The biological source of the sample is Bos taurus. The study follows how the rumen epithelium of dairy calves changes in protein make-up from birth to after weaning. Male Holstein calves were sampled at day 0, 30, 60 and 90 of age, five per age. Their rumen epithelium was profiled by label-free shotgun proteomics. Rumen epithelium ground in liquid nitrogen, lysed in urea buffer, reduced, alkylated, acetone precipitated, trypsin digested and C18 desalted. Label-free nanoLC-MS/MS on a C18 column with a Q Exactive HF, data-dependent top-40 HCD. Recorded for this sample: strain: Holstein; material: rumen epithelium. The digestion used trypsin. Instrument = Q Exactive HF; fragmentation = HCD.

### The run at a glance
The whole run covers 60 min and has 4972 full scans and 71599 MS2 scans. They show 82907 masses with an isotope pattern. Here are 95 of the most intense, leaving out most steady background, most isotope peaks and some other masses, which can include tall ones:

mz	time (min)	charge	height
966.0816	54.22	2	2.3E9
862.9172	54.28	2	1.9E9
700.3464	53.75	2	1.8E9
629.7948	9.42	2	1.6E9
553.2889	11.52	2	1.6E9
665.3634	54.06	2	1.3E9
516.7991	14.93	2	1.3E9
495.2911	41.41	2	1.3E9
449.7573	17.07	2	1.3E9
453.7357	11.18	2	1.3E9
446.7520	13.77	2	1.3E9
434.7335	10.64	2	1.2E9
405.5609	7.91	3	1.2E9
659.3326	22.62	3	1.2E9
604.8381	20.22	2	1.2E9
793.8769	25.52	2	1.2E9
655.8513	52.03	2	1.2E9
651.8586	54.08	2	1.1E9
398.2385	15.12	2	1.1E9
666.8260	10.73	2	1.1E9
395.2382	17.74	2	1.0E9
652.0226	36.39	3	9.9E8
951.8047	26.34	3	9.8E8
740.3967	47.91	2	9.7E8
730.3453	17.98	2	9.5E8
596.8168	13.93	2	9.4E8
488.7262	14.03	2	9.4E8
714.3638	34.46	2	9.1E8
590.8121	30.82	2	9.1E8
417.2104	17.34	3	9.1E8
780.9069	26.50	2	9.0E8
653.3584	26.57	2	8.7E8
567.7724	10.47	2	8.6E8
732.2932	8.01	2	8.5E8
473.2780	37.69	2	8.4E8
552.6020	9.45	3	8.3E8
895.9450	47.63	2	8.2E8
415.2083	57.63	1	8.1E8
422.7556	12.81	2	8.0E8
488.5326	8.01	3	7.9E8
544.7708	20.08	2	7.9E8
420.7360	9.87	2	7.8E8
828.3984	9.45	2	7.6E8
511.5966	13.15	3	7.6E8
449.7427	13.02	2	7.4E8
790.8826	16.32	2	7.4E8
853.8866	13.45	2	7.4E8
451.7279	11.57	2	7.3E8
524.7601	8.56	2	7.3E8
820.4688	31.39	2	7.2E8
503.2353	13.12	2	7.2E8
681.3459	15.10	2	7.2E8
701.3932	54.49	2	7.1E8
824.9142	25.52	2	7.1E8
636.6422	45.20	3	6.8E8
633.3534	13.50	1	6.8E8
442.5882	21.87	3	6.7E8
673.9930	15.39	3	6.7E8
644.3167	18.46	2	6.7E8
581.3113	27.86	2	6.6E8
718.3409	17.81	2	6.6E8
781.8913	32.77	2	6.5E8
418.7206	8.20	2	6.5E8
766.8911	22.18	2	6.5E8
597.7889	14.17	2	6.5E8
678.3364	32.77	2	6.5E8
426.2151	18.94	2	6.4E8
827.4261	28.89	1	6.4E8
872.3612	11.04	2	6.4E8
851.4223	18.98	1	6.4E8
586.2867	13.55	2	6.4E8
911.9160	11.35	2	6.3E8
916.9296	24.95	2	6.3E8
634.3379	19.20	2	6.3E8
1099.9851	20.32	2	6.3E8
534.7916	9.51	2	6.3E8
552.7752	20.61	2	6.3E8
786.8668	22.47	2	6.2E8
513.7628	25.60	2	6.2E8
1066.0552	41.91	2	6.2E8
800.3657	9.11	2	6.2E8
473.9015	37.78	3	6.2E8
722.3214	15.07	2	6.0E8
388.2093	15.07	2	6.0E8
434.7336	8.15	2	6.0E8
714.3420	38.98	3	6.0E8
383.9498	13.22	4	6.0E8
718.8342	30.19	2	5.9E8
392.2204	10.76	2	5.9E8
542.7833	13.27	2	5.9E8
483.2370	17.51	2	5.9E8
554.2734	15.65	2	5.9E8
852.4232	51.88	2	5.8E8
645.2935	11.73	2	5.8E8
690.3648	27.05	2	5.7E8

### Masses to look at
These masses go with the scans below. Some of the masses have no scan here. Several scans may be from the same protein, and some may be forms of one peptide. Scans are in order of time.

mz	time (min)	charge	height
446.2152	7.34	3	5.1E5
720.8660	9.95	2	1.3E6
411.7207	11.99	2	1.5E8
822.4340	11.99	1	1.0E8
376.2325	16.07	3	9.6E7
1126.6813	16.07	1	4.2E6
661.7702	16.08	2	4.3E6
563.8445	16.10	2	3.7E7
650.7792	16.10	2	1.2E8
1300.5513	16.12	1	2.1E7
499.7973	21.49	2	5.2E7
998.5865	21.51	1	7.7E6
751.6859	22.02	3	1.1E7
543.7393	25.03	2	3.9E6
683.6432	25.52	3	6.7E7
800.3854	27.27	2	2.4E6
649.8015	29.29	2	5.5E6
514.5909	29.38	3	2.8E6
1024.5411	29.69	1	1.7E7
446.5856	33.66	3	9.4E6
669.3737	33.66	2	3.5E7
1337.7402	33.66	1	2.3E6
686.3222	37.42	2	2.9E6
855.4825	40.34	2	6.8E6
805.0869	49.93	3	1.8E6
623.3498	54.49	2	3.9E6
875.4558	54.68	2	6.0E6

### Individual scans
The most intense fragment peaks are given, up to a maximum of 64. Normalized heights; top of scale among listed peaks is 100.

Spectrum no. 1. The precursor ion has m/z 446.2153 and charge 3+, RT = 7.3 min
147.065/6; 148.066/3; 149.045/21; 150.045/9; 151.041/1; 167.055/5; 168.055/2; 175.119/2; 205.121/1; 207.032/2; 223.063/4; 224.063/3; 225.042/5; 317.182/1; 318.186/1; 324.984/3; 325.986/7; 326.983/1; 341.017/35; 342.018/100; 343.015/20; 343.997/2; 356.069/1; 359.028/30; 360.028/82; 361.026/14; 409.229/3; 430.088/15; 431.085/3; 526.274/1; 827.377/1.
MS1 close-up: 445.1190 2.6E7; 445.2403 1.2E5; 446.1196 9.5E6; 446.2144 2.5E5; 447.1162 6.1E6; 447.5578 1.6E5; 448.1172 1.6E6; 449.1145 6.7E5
Peak labels: y1 = 175.119; y3^2 = 205.121; y3 = 409.229; b6 = 526.274; b9 = 827.377
Rank 1: GSRPGAEGDTPHR, probability 55%
Protein: DPYSL3 protein (DPYSL3, A7MBI5), if the peptide is right

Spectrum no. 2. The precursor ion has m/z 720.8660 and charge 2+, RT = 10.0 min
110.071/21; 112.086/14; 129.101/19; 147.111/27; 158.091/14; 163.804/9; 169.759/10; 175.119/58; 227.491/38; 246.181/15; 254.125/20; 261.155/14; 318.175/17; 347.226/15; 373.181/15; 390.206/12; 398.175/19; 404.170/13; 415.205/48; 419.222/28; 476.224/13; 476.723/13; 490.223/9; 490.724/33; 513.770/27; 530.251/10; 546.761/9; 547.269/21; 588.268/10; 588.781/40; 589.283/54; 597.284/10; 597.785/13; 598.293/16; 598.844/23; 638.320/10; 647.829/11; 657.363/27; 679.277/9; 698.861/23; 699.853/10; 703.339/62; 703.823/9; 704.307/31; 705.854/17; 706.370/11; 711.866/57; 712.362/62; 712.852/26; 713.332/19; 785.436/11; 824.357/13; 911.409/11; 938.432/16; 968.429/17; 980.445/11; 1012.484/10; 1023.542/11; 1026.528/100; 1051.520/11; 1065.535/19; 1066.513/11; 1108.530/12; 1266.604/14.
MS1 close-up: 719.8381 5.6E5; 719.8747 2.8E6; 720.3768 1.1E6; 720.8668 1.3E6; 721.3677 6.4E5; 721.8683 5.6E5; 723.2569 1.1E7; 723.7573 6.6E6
Peak labels: immonium R-NH3 = 112.086; y1-NH3 = 158.091; y1 = 175.119; y4-NH3 = 373.181; y4 = 390.206; b5-NH3 = 398.175; b5 = 415.205; y11^2 = 513.770; precursor-H2O^2 = 711.866; precursor-NH3^2 = 712.362; b9 = 713.332; y8 = 785.436; b11 = 938.432; y11 = 1026.528; b12 = 1051.520; b13 = 1108.530; b15 = 1266.604
Rank 1: SGGGRPGSGPQLGTGR, probability 90%
Protein: GIPC PDZ domain containing family member 1 (GIPC1, E1BJQ7)

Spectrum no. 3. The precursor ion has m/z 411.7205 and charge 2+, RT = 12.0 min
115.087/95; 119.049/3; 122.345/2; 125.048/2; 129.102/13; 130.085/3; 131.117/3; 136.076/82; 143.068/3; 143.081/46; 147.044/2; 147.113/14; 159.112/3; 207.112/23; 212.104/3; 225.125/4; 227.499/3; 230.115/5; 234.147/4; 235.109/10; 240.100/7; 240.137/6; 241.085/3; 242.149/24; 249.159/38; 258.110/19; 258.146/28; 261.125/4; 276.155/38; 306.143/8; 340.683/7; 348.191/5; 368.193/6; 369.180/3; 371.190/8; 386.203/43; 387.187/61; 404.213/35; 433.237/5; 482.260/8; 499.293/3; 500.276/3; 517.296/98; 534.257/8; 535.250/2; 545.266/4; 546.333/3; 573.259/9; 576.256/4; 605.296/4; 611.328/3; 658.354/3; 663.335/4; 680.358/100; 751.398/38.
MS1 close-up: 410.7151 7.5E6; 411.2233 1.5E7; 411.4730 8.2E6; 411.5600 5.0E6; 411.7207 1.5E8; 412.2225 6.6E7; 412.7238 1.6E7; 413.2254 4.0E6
Peak labels: a2 = 115.087; y1-H2O = 129.102; y1-NH3 = 130.085; immonium Y = 136.076; b2 = 143.081; y1 = 147.113; AY-CO internal = 207.112; QE-CO internal = 230.115; AY internal = 235.109; LQ internal = 242.149; QE internal = 258.110; y2-H2O = 258.146; y2 = 276.155; b3 = 306.143; y5^2 = 340.683; AYL internal = 348.191; LQE internal = 371.190; y3-H2O = 386.203; y3-NH3 = 387.187; y3 = 404.213; y4-NH3 = 500.276; y4 = 517.296; YLQE internal = 534.257; y5-NH3 = 663.335; y5 = 680.358; y6 = 751.398
Rank 1: AAYLQEK, probability 99%
Protein: Annexin A1 (ANXA1, P46193)

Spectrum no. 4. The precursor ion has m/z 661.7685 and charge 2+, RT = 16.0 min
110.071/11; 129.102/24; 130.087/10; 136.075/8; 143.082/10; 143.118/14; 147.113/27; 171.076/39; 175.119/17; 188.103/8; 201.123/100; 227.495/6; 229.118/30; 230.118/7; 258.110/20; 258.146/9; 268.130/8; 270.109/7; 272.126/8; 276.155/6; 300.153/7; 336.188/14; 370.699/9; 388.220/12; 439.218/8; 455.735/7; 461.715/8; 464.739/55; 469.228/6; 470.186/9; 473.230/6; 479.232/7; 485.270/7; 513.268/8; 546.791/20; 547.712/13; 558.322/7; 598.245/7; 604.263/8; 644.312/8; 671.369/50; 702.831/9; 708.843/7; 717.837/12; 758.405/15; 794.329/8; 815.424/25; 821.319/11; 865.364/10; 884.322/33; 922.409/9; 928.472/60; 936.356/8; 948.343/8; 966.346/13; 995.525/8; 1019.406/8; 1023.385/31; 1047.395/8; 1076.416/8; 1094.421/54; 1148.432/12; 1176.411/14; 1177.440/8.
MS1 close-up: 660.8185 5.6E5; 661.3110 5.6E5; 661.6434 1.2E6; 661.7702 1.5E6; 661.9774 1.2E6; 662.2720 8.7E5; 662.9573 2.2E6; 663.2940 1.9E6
Peak labels: y1-H2O = 129.102; y1-NH3 = 130.087; immonium Y = 136.075; y1 = 147.113; a2 = 201.123; b2 = 229.118; y2-H2O = 258.146; y2 = 276.155; b3 = 300.153; y3 = 439.218; y10^2 = 547.712; y11^2 = 604.263; y7 = 821.319; b9 = 884.322; y8 = 936.356; y9 = 1023.385; b10 = 1047.395; y10-H2O = 1076.416; y10 = 1094.421; a11 = 1148.432; b11 = 1176.411
Rank 1: DIASDTSGDYEK, carrying a sodium ion in place of a proton (+21.982 Da) at an undetermined site, probability 90%
Protein: Annexin A1 (ANXA1, P46193)

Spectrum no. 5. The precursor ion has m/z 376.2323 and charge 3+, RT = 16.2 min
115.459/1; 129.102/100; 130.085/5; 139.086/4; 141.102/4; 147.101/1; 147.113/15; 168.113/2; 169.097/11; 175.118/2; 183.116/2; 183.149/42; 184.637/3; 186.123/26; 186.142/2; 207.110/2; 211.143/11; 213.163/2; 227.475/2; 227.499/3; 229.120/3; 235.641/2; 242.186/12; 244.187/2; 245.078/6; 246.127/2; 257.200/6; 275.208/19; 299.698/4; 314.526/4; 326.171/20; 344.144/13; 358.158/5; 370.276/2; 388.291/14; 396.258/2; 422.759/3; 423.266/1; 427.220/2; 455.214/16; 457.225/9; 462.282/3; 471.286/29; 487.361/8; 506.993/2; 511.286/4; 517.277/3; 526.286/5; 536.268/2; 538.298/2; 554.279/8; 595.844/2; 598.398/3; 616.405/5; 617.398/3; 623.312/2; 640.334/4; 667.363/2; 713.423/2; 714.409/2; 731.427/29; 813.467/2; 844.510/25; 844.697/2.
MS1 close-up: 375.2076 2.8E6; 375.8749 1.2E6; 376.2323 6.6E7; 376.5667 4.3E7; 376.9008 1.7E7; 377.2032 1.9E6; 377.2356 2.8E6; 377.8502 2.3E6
Peak labels: y1-H2O = 129.102; y1-NH3 = 130.085; y1 = 147.113; b2-H2O = 168.113; b2-NH3 = 169.097; PL-CO internal = 183.149; b2 = 186.123; PL internal = 211.143; LD internal = 229.120; LK internal = 242.186; y4^2 = 244.187; DE internal = 245.078; y2 = 275.208; y5-H2O^2 = 299.698; y8^3 = 314.526; PLD internal = 326.171; DEV internal = 344.144; LDE internal = 358.158; y3 = 388.291; b4 = 396.258; y7^2 = 422.759; PLDE internal = 455.214; y8-H2O^2 = 462.282; y8^2 = 471.286; y4 = 487.361; b5 = 511.286; PLDEV internal = 554.279; y5-H2O = 598.398; y5 = 616.405; b6-NH3 = 623.312; b6 = 640.334; PLDEVL internal = 667.363; y6-H2O = 713.423; y6-NH3 = 714.409; y6 = 731.427; y7 = 844.510
Rank 1: GKPLDEVLKK, probability 99%
Protein: Annexin A1 (ANXA1, P46193)

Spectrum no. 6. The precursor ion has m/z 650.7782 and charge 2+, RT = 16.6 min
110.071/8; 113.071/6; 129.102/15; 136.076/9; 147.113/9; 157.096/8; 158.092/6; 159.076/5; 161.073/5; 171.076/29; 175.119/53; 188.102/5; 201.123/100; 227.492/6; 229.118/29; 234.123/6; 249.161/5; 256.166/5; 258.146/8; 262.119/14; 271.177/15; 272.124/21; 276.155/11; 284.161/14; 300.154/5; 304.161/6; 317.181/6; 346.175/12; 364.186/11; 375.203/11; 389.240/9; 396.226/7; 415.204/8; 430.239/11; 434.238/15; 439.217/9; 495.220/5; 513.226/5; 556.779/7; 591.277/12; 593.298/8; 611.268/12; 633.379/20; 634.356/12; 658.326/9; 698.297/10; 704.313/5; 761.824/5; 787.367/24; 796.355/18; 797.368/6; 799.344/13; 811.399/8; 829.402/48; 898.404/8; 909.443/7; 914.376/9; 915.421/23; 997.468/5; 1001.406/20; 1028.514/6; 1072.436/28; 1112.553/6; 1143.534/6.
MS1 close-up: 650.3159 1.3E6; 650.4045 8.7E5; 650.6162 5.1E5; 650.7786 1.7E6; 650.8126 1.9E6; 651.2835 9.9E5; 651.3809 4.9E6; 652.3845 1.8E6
Against scan 4, the neutral mass is about 21.98 Da lighter. Recurring here: scan 4's b2, b3, y1, y2 and y3. Moved by the same mass: that scan's y7 to 799.344, y8 to 914.376, y9 to 1001.406, y10 to 1072.436.
Peak labels: y1-H2O = 129.102; immonium Y = 136.076; y1 = 147.113; a2 = 201.123; b2 = 229.118; y2-H2O = 258.146; y2 = 276.155; b3 = 300.154; y3 = 439.217; y5 = 611.268; y6 = 698.297; y7 = 799.344; y8 = 914.376; y9 = 1001.406; y10 = 1072.436
Rank 1: DIASDTSGDYEK, probability 99%
Protein: Annexin A1 (ANXA1, P46193)
Another precursor seems to contribute: GVDLQENNPASR, charge 2, m/z 650.32; its peaks: b2 = 157.096; y1 = 175.119; b3 = 272.124; y4 = 430.239; y6 = 658.326; y7 = 787.367; y8 = 915.421; y9 = 1028.514; y10 = 1143.534

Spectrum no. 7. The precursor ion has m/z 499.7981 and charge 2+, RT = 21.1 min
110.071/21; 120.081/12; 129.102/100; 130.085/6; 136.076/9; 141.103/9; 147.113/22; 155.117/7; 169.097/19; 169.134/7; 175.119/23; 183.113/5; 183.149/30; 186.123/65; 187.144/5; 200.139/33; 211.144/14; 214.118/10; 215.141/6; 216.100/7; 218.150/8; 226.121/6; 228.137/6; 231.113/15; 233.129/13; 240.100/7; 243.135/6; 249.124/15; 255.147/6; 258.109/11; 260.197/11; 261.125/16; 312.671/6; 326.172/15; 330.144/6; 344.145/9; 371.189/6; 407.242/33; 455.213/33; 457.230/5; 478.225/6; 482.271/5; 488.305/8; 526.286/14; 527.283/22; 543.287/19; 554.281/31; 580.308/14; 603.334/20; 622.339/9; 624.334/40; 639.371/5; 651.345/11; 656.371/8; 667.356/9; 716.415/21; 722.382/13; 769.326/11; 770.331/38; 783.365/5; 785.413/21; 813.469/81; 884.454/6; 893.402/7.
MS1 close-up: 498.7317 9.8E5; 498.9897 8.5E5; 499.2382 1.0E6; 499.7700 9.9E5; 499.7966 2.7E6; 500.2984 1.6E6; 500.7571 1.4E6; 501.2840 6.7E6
Relative to scan 5, this peptide measures about 128.09 Da lighter. The peaks in common include that scan's b2 and y1. Shifted by that mass, divided by the ion's charge: that scan's y3 to 260.197 (y2 here), y5 to 488.305 (y4 here), y6 to 603.334 (y5 here), y7 to 716.415 (y6 here), y8^2 to 407.242 (y7^2 here).
Peak labels: y1-H2O = 129.102; y1-NH3 = 130.085; y1 = 147.113; b2-NH3 = 169.097; b2 = 186.123; y2 = 260.197; PLD internal = 326.172; DEV internal = 344.145; y7^2 = 407.242; PLDE internal = 455.213; LDEV internal = 457.230; y4 = 488.305; PLDEV internal = 554.281; y5 = 603.334; y6 = 716.415; b7-NH3 = 722.382; y7 = 813.469
Rank 1: GKPLDEVLK, probability 99%
Protein: Annexin A1 (ANXA1, P46193)

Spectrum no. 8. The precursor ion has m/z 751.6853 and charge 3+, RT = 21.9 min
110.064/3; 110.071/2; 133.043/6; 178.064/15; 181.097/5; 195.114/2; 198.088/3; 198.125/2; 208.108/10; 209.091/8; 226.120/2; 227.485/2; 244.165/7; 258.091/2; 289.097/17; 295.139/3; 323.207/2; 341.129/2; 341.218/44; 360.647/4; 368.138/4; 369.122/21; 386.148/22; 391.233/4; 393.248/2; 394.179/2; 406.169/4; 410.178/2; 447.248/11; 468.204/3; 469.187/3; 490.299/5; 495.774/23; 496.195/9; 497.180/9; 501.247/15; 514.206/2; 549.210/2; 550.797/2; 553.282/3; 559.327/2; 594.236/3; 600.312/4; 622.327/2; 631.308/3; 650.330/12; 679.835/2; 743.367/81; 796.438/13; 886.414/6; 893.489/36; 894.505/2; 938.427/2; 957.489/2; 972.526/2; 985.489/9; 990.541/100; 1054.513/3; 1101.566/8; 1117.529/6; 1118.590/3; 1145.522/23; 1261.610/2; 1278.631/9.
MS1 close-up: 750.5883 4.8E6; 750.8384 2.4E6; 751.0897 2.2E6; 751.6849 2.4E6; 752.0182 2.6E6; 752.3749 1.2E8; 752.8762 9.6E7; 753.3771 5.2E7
Peak labels: none made
Rank 1: none found
Seems to contain ions of: QPC(cam)QPPPVVC(cam)PPK, charge 2, m/z 752.37; its peaks: b2 = 226.120; y2 = 244.165; y3 = 341.218; b3 = 386.148; y4 = 501.247; b4 = 514.206; y7 = 796.438; y8 = 893.489; y9 = 990.541; y11 = 1278.631

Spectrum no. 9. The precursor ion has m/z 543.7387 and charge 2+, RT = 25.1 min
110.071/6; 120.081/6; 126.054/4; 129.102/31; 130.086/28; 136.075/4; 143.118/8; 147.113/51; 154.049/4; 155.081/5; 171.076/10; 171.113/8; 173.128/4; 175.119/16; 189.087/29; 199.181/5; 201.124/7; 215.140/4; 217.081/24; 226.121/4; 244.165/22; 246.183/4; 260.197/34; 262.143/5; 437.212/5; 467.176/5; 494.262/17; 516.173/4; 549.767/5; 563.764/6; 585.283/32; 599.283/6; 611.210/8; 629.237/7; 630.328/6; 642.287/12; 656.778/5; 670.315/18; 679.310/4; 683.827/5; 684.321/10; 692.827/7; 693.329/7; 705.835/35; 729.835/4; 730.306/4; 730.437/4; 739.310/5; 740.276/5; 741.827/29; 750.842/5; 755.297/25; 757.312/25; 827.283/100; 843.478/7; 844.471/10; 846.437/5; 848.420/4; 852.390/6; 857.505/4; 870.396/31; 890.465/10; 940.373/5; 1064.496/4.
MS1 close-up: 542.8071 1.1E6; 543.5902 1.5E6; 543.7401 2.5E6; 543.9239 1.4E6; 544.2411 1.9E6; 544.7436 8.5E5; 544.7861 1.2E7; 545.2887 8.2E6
Peak labels: y1-H2O = 129.102; y1-NH3 = 130.086; y1 = 147.113; a2 = 189.087; b2 = 217.081; y2 = 260.197; y5 = 642.287; y6-H2O = 739.310; y6 = 757.312; b7 = 827.283; y7-H2O = 852.390; y7 = 870.396; b8 = 940.373
Rank 1: SEIDMNDIK plus a sodium ion in place of a proton (+21.982 Da), site not determined, probability 90%
Protein: Annexin A1 (ANXA1, P46193)

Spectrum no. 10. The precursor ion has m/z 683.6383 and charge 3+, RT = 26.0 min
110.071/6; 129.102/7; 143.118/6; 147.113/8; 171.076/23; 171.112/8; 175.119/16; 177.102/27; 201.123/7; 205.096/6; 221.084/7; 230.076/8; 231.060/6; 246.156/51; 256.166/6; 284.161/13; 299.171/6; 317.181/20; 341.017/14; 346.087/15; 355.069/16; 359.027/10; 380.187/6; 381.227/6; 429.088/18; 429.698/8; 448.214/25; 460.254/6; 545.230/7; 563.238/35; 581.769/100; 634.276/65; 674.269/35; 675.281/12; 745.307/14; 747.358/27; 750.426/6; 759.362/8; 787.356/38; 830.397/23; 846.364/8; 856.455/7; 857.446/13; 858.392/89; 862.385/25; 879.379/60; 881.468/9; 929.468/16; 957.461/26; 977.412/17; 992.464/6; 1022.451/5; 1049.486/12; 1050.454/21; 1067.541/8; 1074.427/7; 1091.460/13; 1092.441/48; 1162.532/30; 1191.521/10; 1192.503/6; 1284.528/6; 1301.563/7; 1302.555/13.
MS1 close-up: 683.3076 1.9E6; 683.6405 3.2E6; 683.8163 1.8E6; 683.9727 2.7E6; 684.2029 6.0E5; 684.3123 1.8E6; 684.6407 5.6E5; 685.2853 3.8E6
Peak labels: AV-CO internal = 143.118; AV internal = 171.112; y1 = 175.119; N(deam)D internal = 231.060; y2 = 246.156; N(deam)DD internal = 346.087; b8^2 = 429.698; y4 = 448.214; b5 = 545.230; y5 = 563.238; y6 = 634.276; b6 = 674.269; y7 = 747.358; a7 = 759.362; b7 = 787.356; a8 = 830.397; b8 = 858.392; y8 = 862.385; a9 = 929.468; b9 = 957.461; y9 = 977.412; y10-H2O = 1074.427; y10 = 1092.441; y11 = 1191.521; b12-H2O = 1284.528; b12 = 1302.555
Rank 1: GDRSEELAVN(deam)DDLADSDAR, probability 85%; GDRSEELAVNDDLADSDAR isolated at M+1, probability 10%
Deamidation and a 13C precursor both add about 1 Da.
Protein: Annexin A1 (ANXA1, P46193)

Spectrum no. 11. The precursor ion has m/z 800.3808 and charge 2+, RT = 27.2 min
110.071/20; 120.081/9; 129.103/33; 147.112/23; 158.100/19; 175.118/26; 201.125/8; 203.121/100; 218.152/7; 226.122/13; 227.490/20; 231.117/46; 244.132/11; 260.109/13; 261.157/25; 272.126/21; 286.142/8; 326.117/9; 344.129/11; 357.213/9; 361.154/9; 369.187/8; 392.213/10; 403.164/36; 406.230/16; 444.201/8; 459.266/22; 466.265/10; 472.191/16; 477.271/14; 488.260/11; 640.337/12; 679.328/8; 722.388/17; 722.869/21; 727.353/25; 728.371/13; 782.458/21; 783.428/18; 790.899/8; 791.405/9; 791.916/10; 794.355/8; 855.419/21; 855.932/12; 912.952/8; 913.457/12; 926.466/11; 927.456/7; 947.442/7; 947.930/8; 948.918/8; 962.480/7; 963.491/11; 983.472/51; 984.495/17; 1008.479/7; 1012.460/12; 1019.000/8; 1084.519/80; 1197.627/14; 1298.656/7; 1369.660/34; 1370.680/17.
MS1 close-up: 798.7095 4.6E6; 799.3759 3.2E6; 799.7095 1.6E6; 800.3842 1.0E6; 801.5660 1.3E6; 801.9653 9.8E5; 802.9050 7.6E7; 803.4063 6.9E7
Peak labels: y1-H2O = 129.103; y1 = 147.112; y2-NH3 = 201.125; a2 = 203.121; y2 = 218.152; b2 = 231.117; VGD internal = 272.126; GDI internal = 286.142; b4 = 403.164; y4 = 406.230; y5 = 477.271; y6 = 640.337; y7 = 727.353; y8 = 855.419; y9 = 926.466; y10 = 983.472; y11 = 1084.519; y12 = 1197.627; y14 = 1369.660
Rank 1: MVGDITGAQSYASTAK, probability 90%
Protein: Interferon-induced transmembrane protein 1 (A0A3Q1MA43)

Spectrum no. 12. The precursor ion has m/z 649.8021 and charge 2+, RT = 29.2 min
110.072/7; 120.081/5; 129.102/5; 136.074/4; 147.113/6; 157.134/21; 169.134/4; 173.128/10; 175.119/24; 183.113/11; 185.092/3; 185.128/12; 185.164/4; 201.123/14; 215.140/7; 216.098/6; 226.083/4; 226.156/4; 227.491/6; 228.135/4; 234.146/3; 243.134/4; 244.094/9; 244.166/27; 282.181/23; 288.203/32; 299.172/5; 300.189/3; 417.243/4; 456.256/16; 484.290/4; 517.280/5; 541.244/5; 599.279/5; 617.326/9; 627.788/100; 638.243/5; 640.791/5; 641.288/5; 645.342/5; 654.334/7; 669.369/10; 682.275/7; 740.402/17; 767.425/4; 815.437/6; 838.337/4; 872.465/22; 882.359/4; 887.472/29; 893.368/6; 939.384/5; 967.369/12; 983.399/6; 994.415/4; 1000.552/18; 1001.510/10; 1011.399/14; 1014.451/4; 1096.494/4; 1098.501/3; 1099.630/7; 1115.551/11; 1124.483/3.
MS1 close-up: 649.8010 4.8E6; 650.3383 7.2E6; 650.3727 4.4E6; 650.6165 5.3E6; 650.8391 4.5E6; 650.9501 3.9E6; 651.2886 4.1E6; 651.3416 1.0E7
Peak labels: immonium F = 120.081; y1 = 175.119; y2 = 288.203; y3 = 417.243; y10^2 = 599.279; y5 = 617.326; precursor-H2O^2 = 640.791; precursor-NH3^2 = 641.288; b6 = 682.275; b8 = 882.359; b9 = 1011.399; a10 = 1096.494; b10 = 1124.483
Rank 1: TPAQFDAEELR + a sodium ion in place of a proton (+21.982 Da) (site open), probability 90%
Protein: Annexin A1 (ANXA1, P46193)

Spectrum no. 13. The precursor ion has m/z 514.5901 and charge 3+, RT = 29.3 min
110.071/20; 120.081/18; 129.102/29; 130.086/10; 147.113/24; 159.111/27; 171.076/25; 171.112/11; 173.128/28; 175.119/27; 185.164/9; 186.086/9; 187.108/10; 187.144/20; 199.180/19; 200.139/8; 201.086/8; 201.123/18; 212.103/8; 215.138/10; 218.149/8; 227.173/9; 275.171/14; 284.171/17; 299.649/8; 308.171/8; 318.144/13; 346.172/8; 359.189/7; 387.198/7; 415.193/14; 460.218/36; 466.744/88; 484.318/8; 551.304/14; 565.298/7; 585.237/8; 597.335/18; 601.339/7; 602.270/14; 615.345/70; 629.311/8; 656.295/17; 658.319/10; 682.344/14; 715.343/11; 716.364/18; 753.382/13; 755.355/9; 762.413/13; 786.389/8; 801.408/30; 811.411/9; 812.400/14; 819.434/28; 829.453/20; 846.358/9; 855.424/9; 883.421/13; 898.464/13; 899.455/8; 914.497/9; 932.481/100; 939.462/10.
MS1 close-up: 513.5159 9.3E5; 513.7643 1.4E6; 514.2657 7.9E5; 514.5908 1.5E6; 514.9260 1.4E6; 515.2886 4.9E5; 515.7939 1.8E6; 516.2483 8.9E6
Peak labels: immonium H = 110.071; immonium F = 120.081; y1-H2O = 129.102; y1-NH3 = 130.086; y1 = 147.113; a2 = 171.112; y2 = 284.171; b3 = 346.172; b4 = 460.218; y5 = 597.335; b8 = 846.358; y8 = 898.464
Rank 1: PTFNPSSDVEALHK, probability 99%
Protein: Annexin A1 (ANXA1, P46193)

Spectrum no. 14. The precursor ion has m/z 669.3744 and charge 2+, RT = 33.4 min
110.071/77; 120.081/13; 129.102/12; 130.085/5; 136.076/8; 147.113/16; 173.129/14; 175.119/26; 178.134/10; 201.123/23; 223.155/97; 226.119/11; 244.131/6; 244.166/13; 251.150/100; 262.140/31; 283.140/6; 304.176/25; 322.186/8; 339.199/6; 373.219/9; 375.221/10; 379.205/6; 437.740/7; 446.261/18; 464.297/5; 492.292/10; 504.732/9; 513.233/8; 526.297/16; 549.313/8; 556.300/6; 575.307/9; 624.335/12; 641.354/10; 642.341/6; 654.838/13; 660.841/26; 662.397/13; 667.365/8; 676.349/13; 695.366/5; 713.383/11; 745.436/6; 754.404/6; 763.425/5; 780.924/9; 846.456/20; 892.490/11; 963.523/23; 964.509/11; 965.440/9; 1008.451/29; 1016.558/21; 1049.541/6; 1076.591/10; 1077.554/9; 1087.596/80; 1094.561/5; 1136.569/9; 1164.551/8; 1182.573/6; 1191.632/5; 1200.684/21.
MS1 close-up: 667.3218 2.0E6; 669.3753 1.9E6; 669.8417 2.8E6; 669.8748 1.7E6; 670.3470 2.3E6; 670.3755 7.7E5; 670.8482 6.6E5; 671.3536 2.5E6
Peak labels: immonium H = 110.071; y1-H2O = 129.102; y1-NH3 = 130.085; y1 = 147.113; a2 = 223.155; y2-H2O = 244.131; b2 = 251.150; y2 = 262.140; b3-H2O = 304.176; b3 = 322.186; b8-H2O^2 = 373.219; y3 = 375.221; b4 = 379.205; b9-H2O^2 = 437.740; y4 = 446.261; a5 = 464.297; b5 = 492.292; b6 = 549.313; y5 = 575.307; b7 = 662.397; y6 = 676.349; b8-H2O = 745.436; y8 = 846.456; b9 = 892.490; b10 = 963.523; y10 = 1016.558; y11 = 1087.596; b12 = 1191.632; y12 = 1200.684
Rank 1: HLAGLGLTEAIDK, probability 99%
Protein: Serpin H1 (SERPINH1, Q2KJH6)

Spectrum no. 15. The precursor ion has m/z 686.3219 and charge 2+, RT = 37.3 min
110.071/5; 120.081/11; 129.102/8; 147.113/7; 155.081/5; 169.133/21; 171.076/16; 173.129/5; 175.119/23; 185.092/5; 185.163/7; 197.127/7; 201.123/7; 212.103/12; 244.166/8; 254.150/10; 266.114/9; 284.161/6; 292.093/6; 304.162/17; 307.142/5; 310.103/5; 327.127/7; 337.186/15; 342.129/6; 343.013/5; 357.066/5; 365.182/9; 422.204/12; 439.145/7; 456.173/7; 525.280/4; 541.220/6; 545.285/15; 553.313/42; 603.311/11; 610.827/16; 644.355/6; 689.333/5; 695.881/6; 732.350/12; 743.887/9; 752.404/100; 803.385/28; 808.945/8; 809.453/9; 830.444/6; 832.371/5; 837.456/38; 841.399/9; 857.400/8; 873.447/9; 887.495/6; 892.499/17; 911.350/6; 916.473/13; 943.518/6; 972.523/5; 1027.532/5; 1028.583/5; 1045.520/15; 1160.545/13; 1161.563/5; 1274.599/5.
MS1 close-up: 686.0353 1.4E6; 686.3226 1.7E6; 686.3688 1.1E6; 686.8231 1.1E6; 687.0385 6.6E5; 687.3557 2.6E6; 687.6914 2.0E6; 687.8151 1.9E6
Peak labels: y1 = 175.119; b2 = 212.103; y2 = 304.162; b3-NH3 = 310.103; b3 = 327.127; PDE internal = 342.129; b4-NH3 = 439.145; b4 = 456.173; y5 = 603.311; y6 = 732.350; y7 = 803.385; y8 = 916.473; y9 = 1045.520; y10 = 1160.545
Rank 1: NPDELAEALDER, probability 99%
Protein: GIPC PDZ domain containing family member 1 (GIPC1, E1BJQ7)

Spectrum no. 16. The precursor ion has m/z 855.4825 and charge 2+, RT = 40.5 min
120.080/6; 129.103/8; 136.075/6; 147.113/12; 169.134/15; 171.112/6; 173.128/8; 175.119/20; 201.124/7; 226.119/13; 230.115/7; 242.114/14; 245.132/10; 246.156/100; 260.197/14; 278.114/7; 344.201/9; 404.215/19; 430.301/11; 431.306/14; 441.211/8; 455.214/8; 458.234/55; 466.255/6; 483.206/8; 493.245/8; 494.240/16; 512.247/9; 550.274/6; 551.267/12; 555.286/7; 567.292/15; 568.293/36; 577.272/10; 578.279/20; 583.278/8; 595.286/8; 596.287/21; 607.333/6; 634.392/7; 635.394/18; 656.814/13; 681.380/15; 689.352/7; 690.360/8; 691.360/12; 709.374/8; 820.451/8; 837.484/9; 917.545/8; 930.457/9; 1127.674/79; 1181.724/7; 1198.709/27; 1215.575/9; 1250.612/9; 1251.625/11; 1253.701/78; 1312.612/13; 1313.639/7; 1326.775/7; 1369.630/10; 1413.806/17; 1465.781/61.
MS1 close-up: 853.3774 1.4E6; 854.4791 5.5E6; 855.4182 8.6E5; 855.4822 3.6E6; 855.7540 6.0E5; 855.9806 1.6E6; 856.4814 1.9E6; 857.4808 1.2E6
Peak labels: y1 = 175.119; b5-H2O = 494.240; b5 = 512.247; a6 = 555.286; b6 = 583.278; y8 = 917.545; y10 = 1127.674; y11 = 1198.709; y12 = 1326.775; y13 = 1413.806
Rank 1: APQSQAPLTTTVINIR, probability 90%
Protein: Interferon-induced transmembrane protein 1 (A0A3Q1MA43)

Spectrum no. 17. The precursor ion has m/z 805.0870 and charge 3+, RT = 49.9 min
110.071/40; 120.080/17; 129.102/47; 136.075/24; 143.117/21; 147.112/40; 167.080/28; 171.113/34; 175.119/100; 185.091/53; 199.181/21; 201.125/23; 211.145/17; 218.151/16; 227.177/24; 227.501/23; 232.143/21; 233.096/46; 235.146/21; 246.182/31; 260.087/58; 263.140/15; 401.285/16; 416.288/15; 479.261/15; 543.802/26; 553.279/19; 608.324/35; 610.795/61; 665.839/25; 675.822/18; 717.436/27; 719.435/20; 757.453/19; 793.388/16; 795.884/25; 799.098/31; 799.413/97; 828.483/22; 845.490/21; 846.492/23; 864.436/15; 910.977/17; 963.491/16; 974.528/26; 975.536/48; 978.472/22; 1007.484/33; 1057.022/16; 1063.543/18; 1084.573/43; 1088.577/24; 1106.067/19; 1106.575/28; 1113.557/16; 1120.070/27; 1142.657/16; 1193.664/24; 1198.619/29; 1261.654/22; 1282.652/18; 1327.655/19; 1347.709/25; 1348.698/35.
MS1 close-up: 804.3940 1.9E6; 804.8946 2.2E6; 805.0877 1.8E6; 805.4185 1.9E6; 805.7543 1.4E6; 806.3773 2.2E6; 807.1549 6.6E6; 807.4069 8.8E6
Peak labels: immonium H = 110.071; a2 = 143.117; b2 = 171.113; y1 = 175.119; y3 = 401.285; b10^2 = 553.279; b11^2 = 610.795; y7 = 757.453; b14^2 = 793.388; precursor-H2O^3 = 799.098; precursor-NH3^3 = 799.413; y8 = 828.483; y16^2 = 910.977; y19-NH3^2 = 1057.022; b20^2 = 1063.543; y20-NH3^2 = 1113.557; b21^2 = 1120.070; y11 = 1193.664
Rank 1: AVLSAEQLRDDEVHAGLGELLR, carrying a sodium ion in place of a proton (+21.982 Da) at an undetermined site, probability 40%
Protein: Serpin H1 (SERPINH1, Q2KJH6), if the peptide is right

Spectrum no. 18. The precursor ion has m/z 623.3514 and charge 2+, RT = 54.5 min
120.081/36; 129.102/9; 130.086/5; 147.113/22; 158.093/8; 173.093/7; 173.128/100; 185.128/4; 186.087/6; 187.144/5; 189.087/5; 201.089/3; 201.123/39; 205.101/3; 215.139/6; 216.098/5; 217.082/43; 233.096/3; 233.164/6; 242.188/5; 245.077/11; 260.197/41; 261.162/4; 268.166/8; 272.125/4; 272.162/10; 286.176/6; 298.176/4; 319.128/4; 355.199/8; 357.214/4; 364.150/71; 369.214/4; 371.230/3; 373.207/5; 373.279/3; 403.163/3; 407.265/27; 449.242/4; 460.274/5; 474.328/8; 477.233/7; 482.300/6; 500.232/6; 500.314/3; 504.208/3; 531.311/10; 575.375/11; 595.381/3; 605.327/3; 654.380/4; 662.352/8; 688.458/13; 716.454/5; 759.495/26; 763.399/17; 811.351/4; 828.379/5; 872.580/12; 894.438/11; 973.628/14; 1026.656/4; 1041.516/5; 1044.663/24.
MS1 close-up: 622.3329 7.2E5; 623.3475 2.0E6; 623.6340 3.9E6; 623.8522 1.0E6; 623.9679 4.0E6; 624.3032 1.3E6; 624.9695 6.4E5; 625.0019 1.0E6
Peak labels: none made
Rank 1: no peptide assigned

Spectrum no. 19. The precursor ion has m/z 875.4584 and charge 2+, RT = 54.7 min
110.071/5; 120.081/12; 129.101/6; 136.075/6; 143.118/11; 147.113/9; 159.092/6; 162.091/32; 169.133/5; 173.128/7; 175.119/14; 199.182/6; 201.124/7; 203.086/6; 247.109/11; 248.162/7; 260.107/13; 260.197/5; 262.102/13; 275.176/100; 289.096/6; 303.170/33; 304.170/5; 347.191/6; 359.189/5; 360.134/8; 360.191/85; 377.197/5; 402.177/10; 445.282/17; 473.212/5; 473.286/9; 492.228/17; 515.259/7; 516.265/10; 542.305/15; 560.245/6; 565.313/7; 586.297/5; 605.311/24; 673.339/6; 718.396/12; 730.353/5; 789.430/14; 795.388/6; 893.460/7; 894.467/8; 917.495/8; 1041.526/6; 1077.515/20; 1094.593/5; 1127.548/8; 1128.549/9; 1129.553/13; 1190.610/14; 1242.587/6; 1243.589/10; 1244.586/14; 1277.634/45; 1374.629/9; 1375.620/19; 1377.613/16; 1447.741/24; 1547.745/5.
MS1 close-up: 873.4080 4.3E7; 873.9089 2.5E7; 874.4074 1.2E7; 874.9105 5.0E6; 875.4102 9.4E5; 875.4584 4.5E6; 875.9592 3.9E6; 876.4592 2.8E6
Peak labels: y1-H2O = 129.101; immonium Y = 136.075; y1 = 147.113; IS-CO internal = 173.128; IS internal = 201.124; y2 = 248.162; a2 = 275.176; C(cam)Q internal = 289.096; b2 = 303.170; y3-H2O = 359.189; C(cam)QA internal = 360.134; b3 = 360.191; y3 = 377.197; LC(cam)Q internal = 402.177; LC(cam)QA internal = 473.212; y4 = 492.228; b5-H2O = 542.305; y5 = 605.311; y6 = 718.396; y7 = 789.430; y8 = 917.495; y9 = 1077.515; y10 = 1190.610; y11 = 1277.634; y13 = 1447.741
Rank 1: (+26)-LYGISLC(cam)QAILDETK, probability 80%
Protein: Annexin A1 (ANXA1, P46193), if the peptide is right

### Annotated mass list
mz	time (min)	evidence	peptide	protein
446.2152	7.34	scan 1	GSRPGAEGDTPHR (uncertain)	DPYSL3, if the peptide is right
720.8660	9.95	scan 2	SGGGRPGSGPQLGTGR	GIPC1
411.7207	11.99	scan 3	AAYLQEK	ANXA1
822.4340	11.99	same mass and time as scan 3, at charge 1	AAYLQEK	ANXA1
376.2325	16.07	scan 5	GKPLDEVLKK	ANXA1
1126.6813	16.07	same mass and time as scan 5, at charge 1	GKPLDEVLKK	ANXA1
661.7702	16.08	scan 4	DIASDTSGDYEK with a sodium ion in place of a proton (+21.982 Da); the site is not settled	ANXA1
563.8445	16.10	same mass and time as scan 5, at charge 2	GKPLDEVLKK	ANXA1
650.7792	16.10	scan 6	DIASDTSGDYEK	ANXA1
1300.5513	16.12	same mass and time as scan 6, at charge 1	DIASDTSGDYEK	ANXA1
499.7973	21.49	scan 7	GKPLDEVLK	ANXA1
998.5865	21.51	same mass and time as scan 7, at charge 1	GKPLDEVLK	ANXA1
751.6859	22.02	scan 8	unknown	-
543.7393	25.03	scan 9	SEIDMNDIK with a sodium ion in place of a proton (+21.982 Da); the site is not settled	ANXA1
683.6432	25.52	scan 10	GDRSEELAVN(deam)DDLADSDAR	ANXA1
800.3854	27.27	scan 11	MVGDITGAQSYASTAK	Interferon-induced transmembrane protein 1 (A0A3Q1MA43)
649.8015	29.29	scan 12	TPAQFDAEELR with a sodium ion in place of a proton (+21.982 Da); the site is not settled	ANXA1
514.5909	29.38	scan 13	PTFNPSSDVEALHK	ANXA1
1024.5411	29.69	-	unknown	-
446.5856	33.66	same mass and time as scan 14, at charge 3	HLAGLGLTEAIDK	SERPINH1
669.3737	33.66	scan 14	HLAGLGLTEAIDK	SERPINH1
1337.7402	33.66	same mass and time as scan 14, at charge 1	HLAGLGLTEAIDK	SERPINH1
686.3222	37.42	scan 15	NPDELAEALDER	GIPC1
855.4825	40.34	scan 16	APQSQAPLTTTVINIR	Interferon-induced transmembrane protein 1 (A0A3Q1MA43)
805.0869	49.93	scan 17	AVLSAEQLRDDEVHAGLGELLR with a sodium ion in place of a proton (+21.982 Da); the site is not settled (only a guess)	SERPINH1, if the peptide is right
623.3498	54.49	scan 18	unknown	-
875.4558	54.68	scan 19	(+26)-LYGISLC(cam)QAILDETK (uncertain)	ANXA1, if the peptide is right

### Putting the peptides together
- Scans 2 and 15: 2 peptides of GIPC PDZ domain containing family member 1 (GIPC1, E1BJQ7). These scans cover residues 225-240 and 296-307 of its 333 residues.
- Scans 3, 4, 5, 6, 7, 9, 10, 12 and 13: 8 peptides of Annexin A1 (ANXA1, P46193). These scans cover residues 40-53, 82-98, 114-124, 167-178, 186-204 and 304-312 of its 346 residues. Scan 19 may belong here too.
- Scans 11 and 16: 2 peptides of Interferon-induced transmembrane protein 1 (A0A3Q1MA43). These scans cover residues 95-110 and 150-165 of its 206 residues.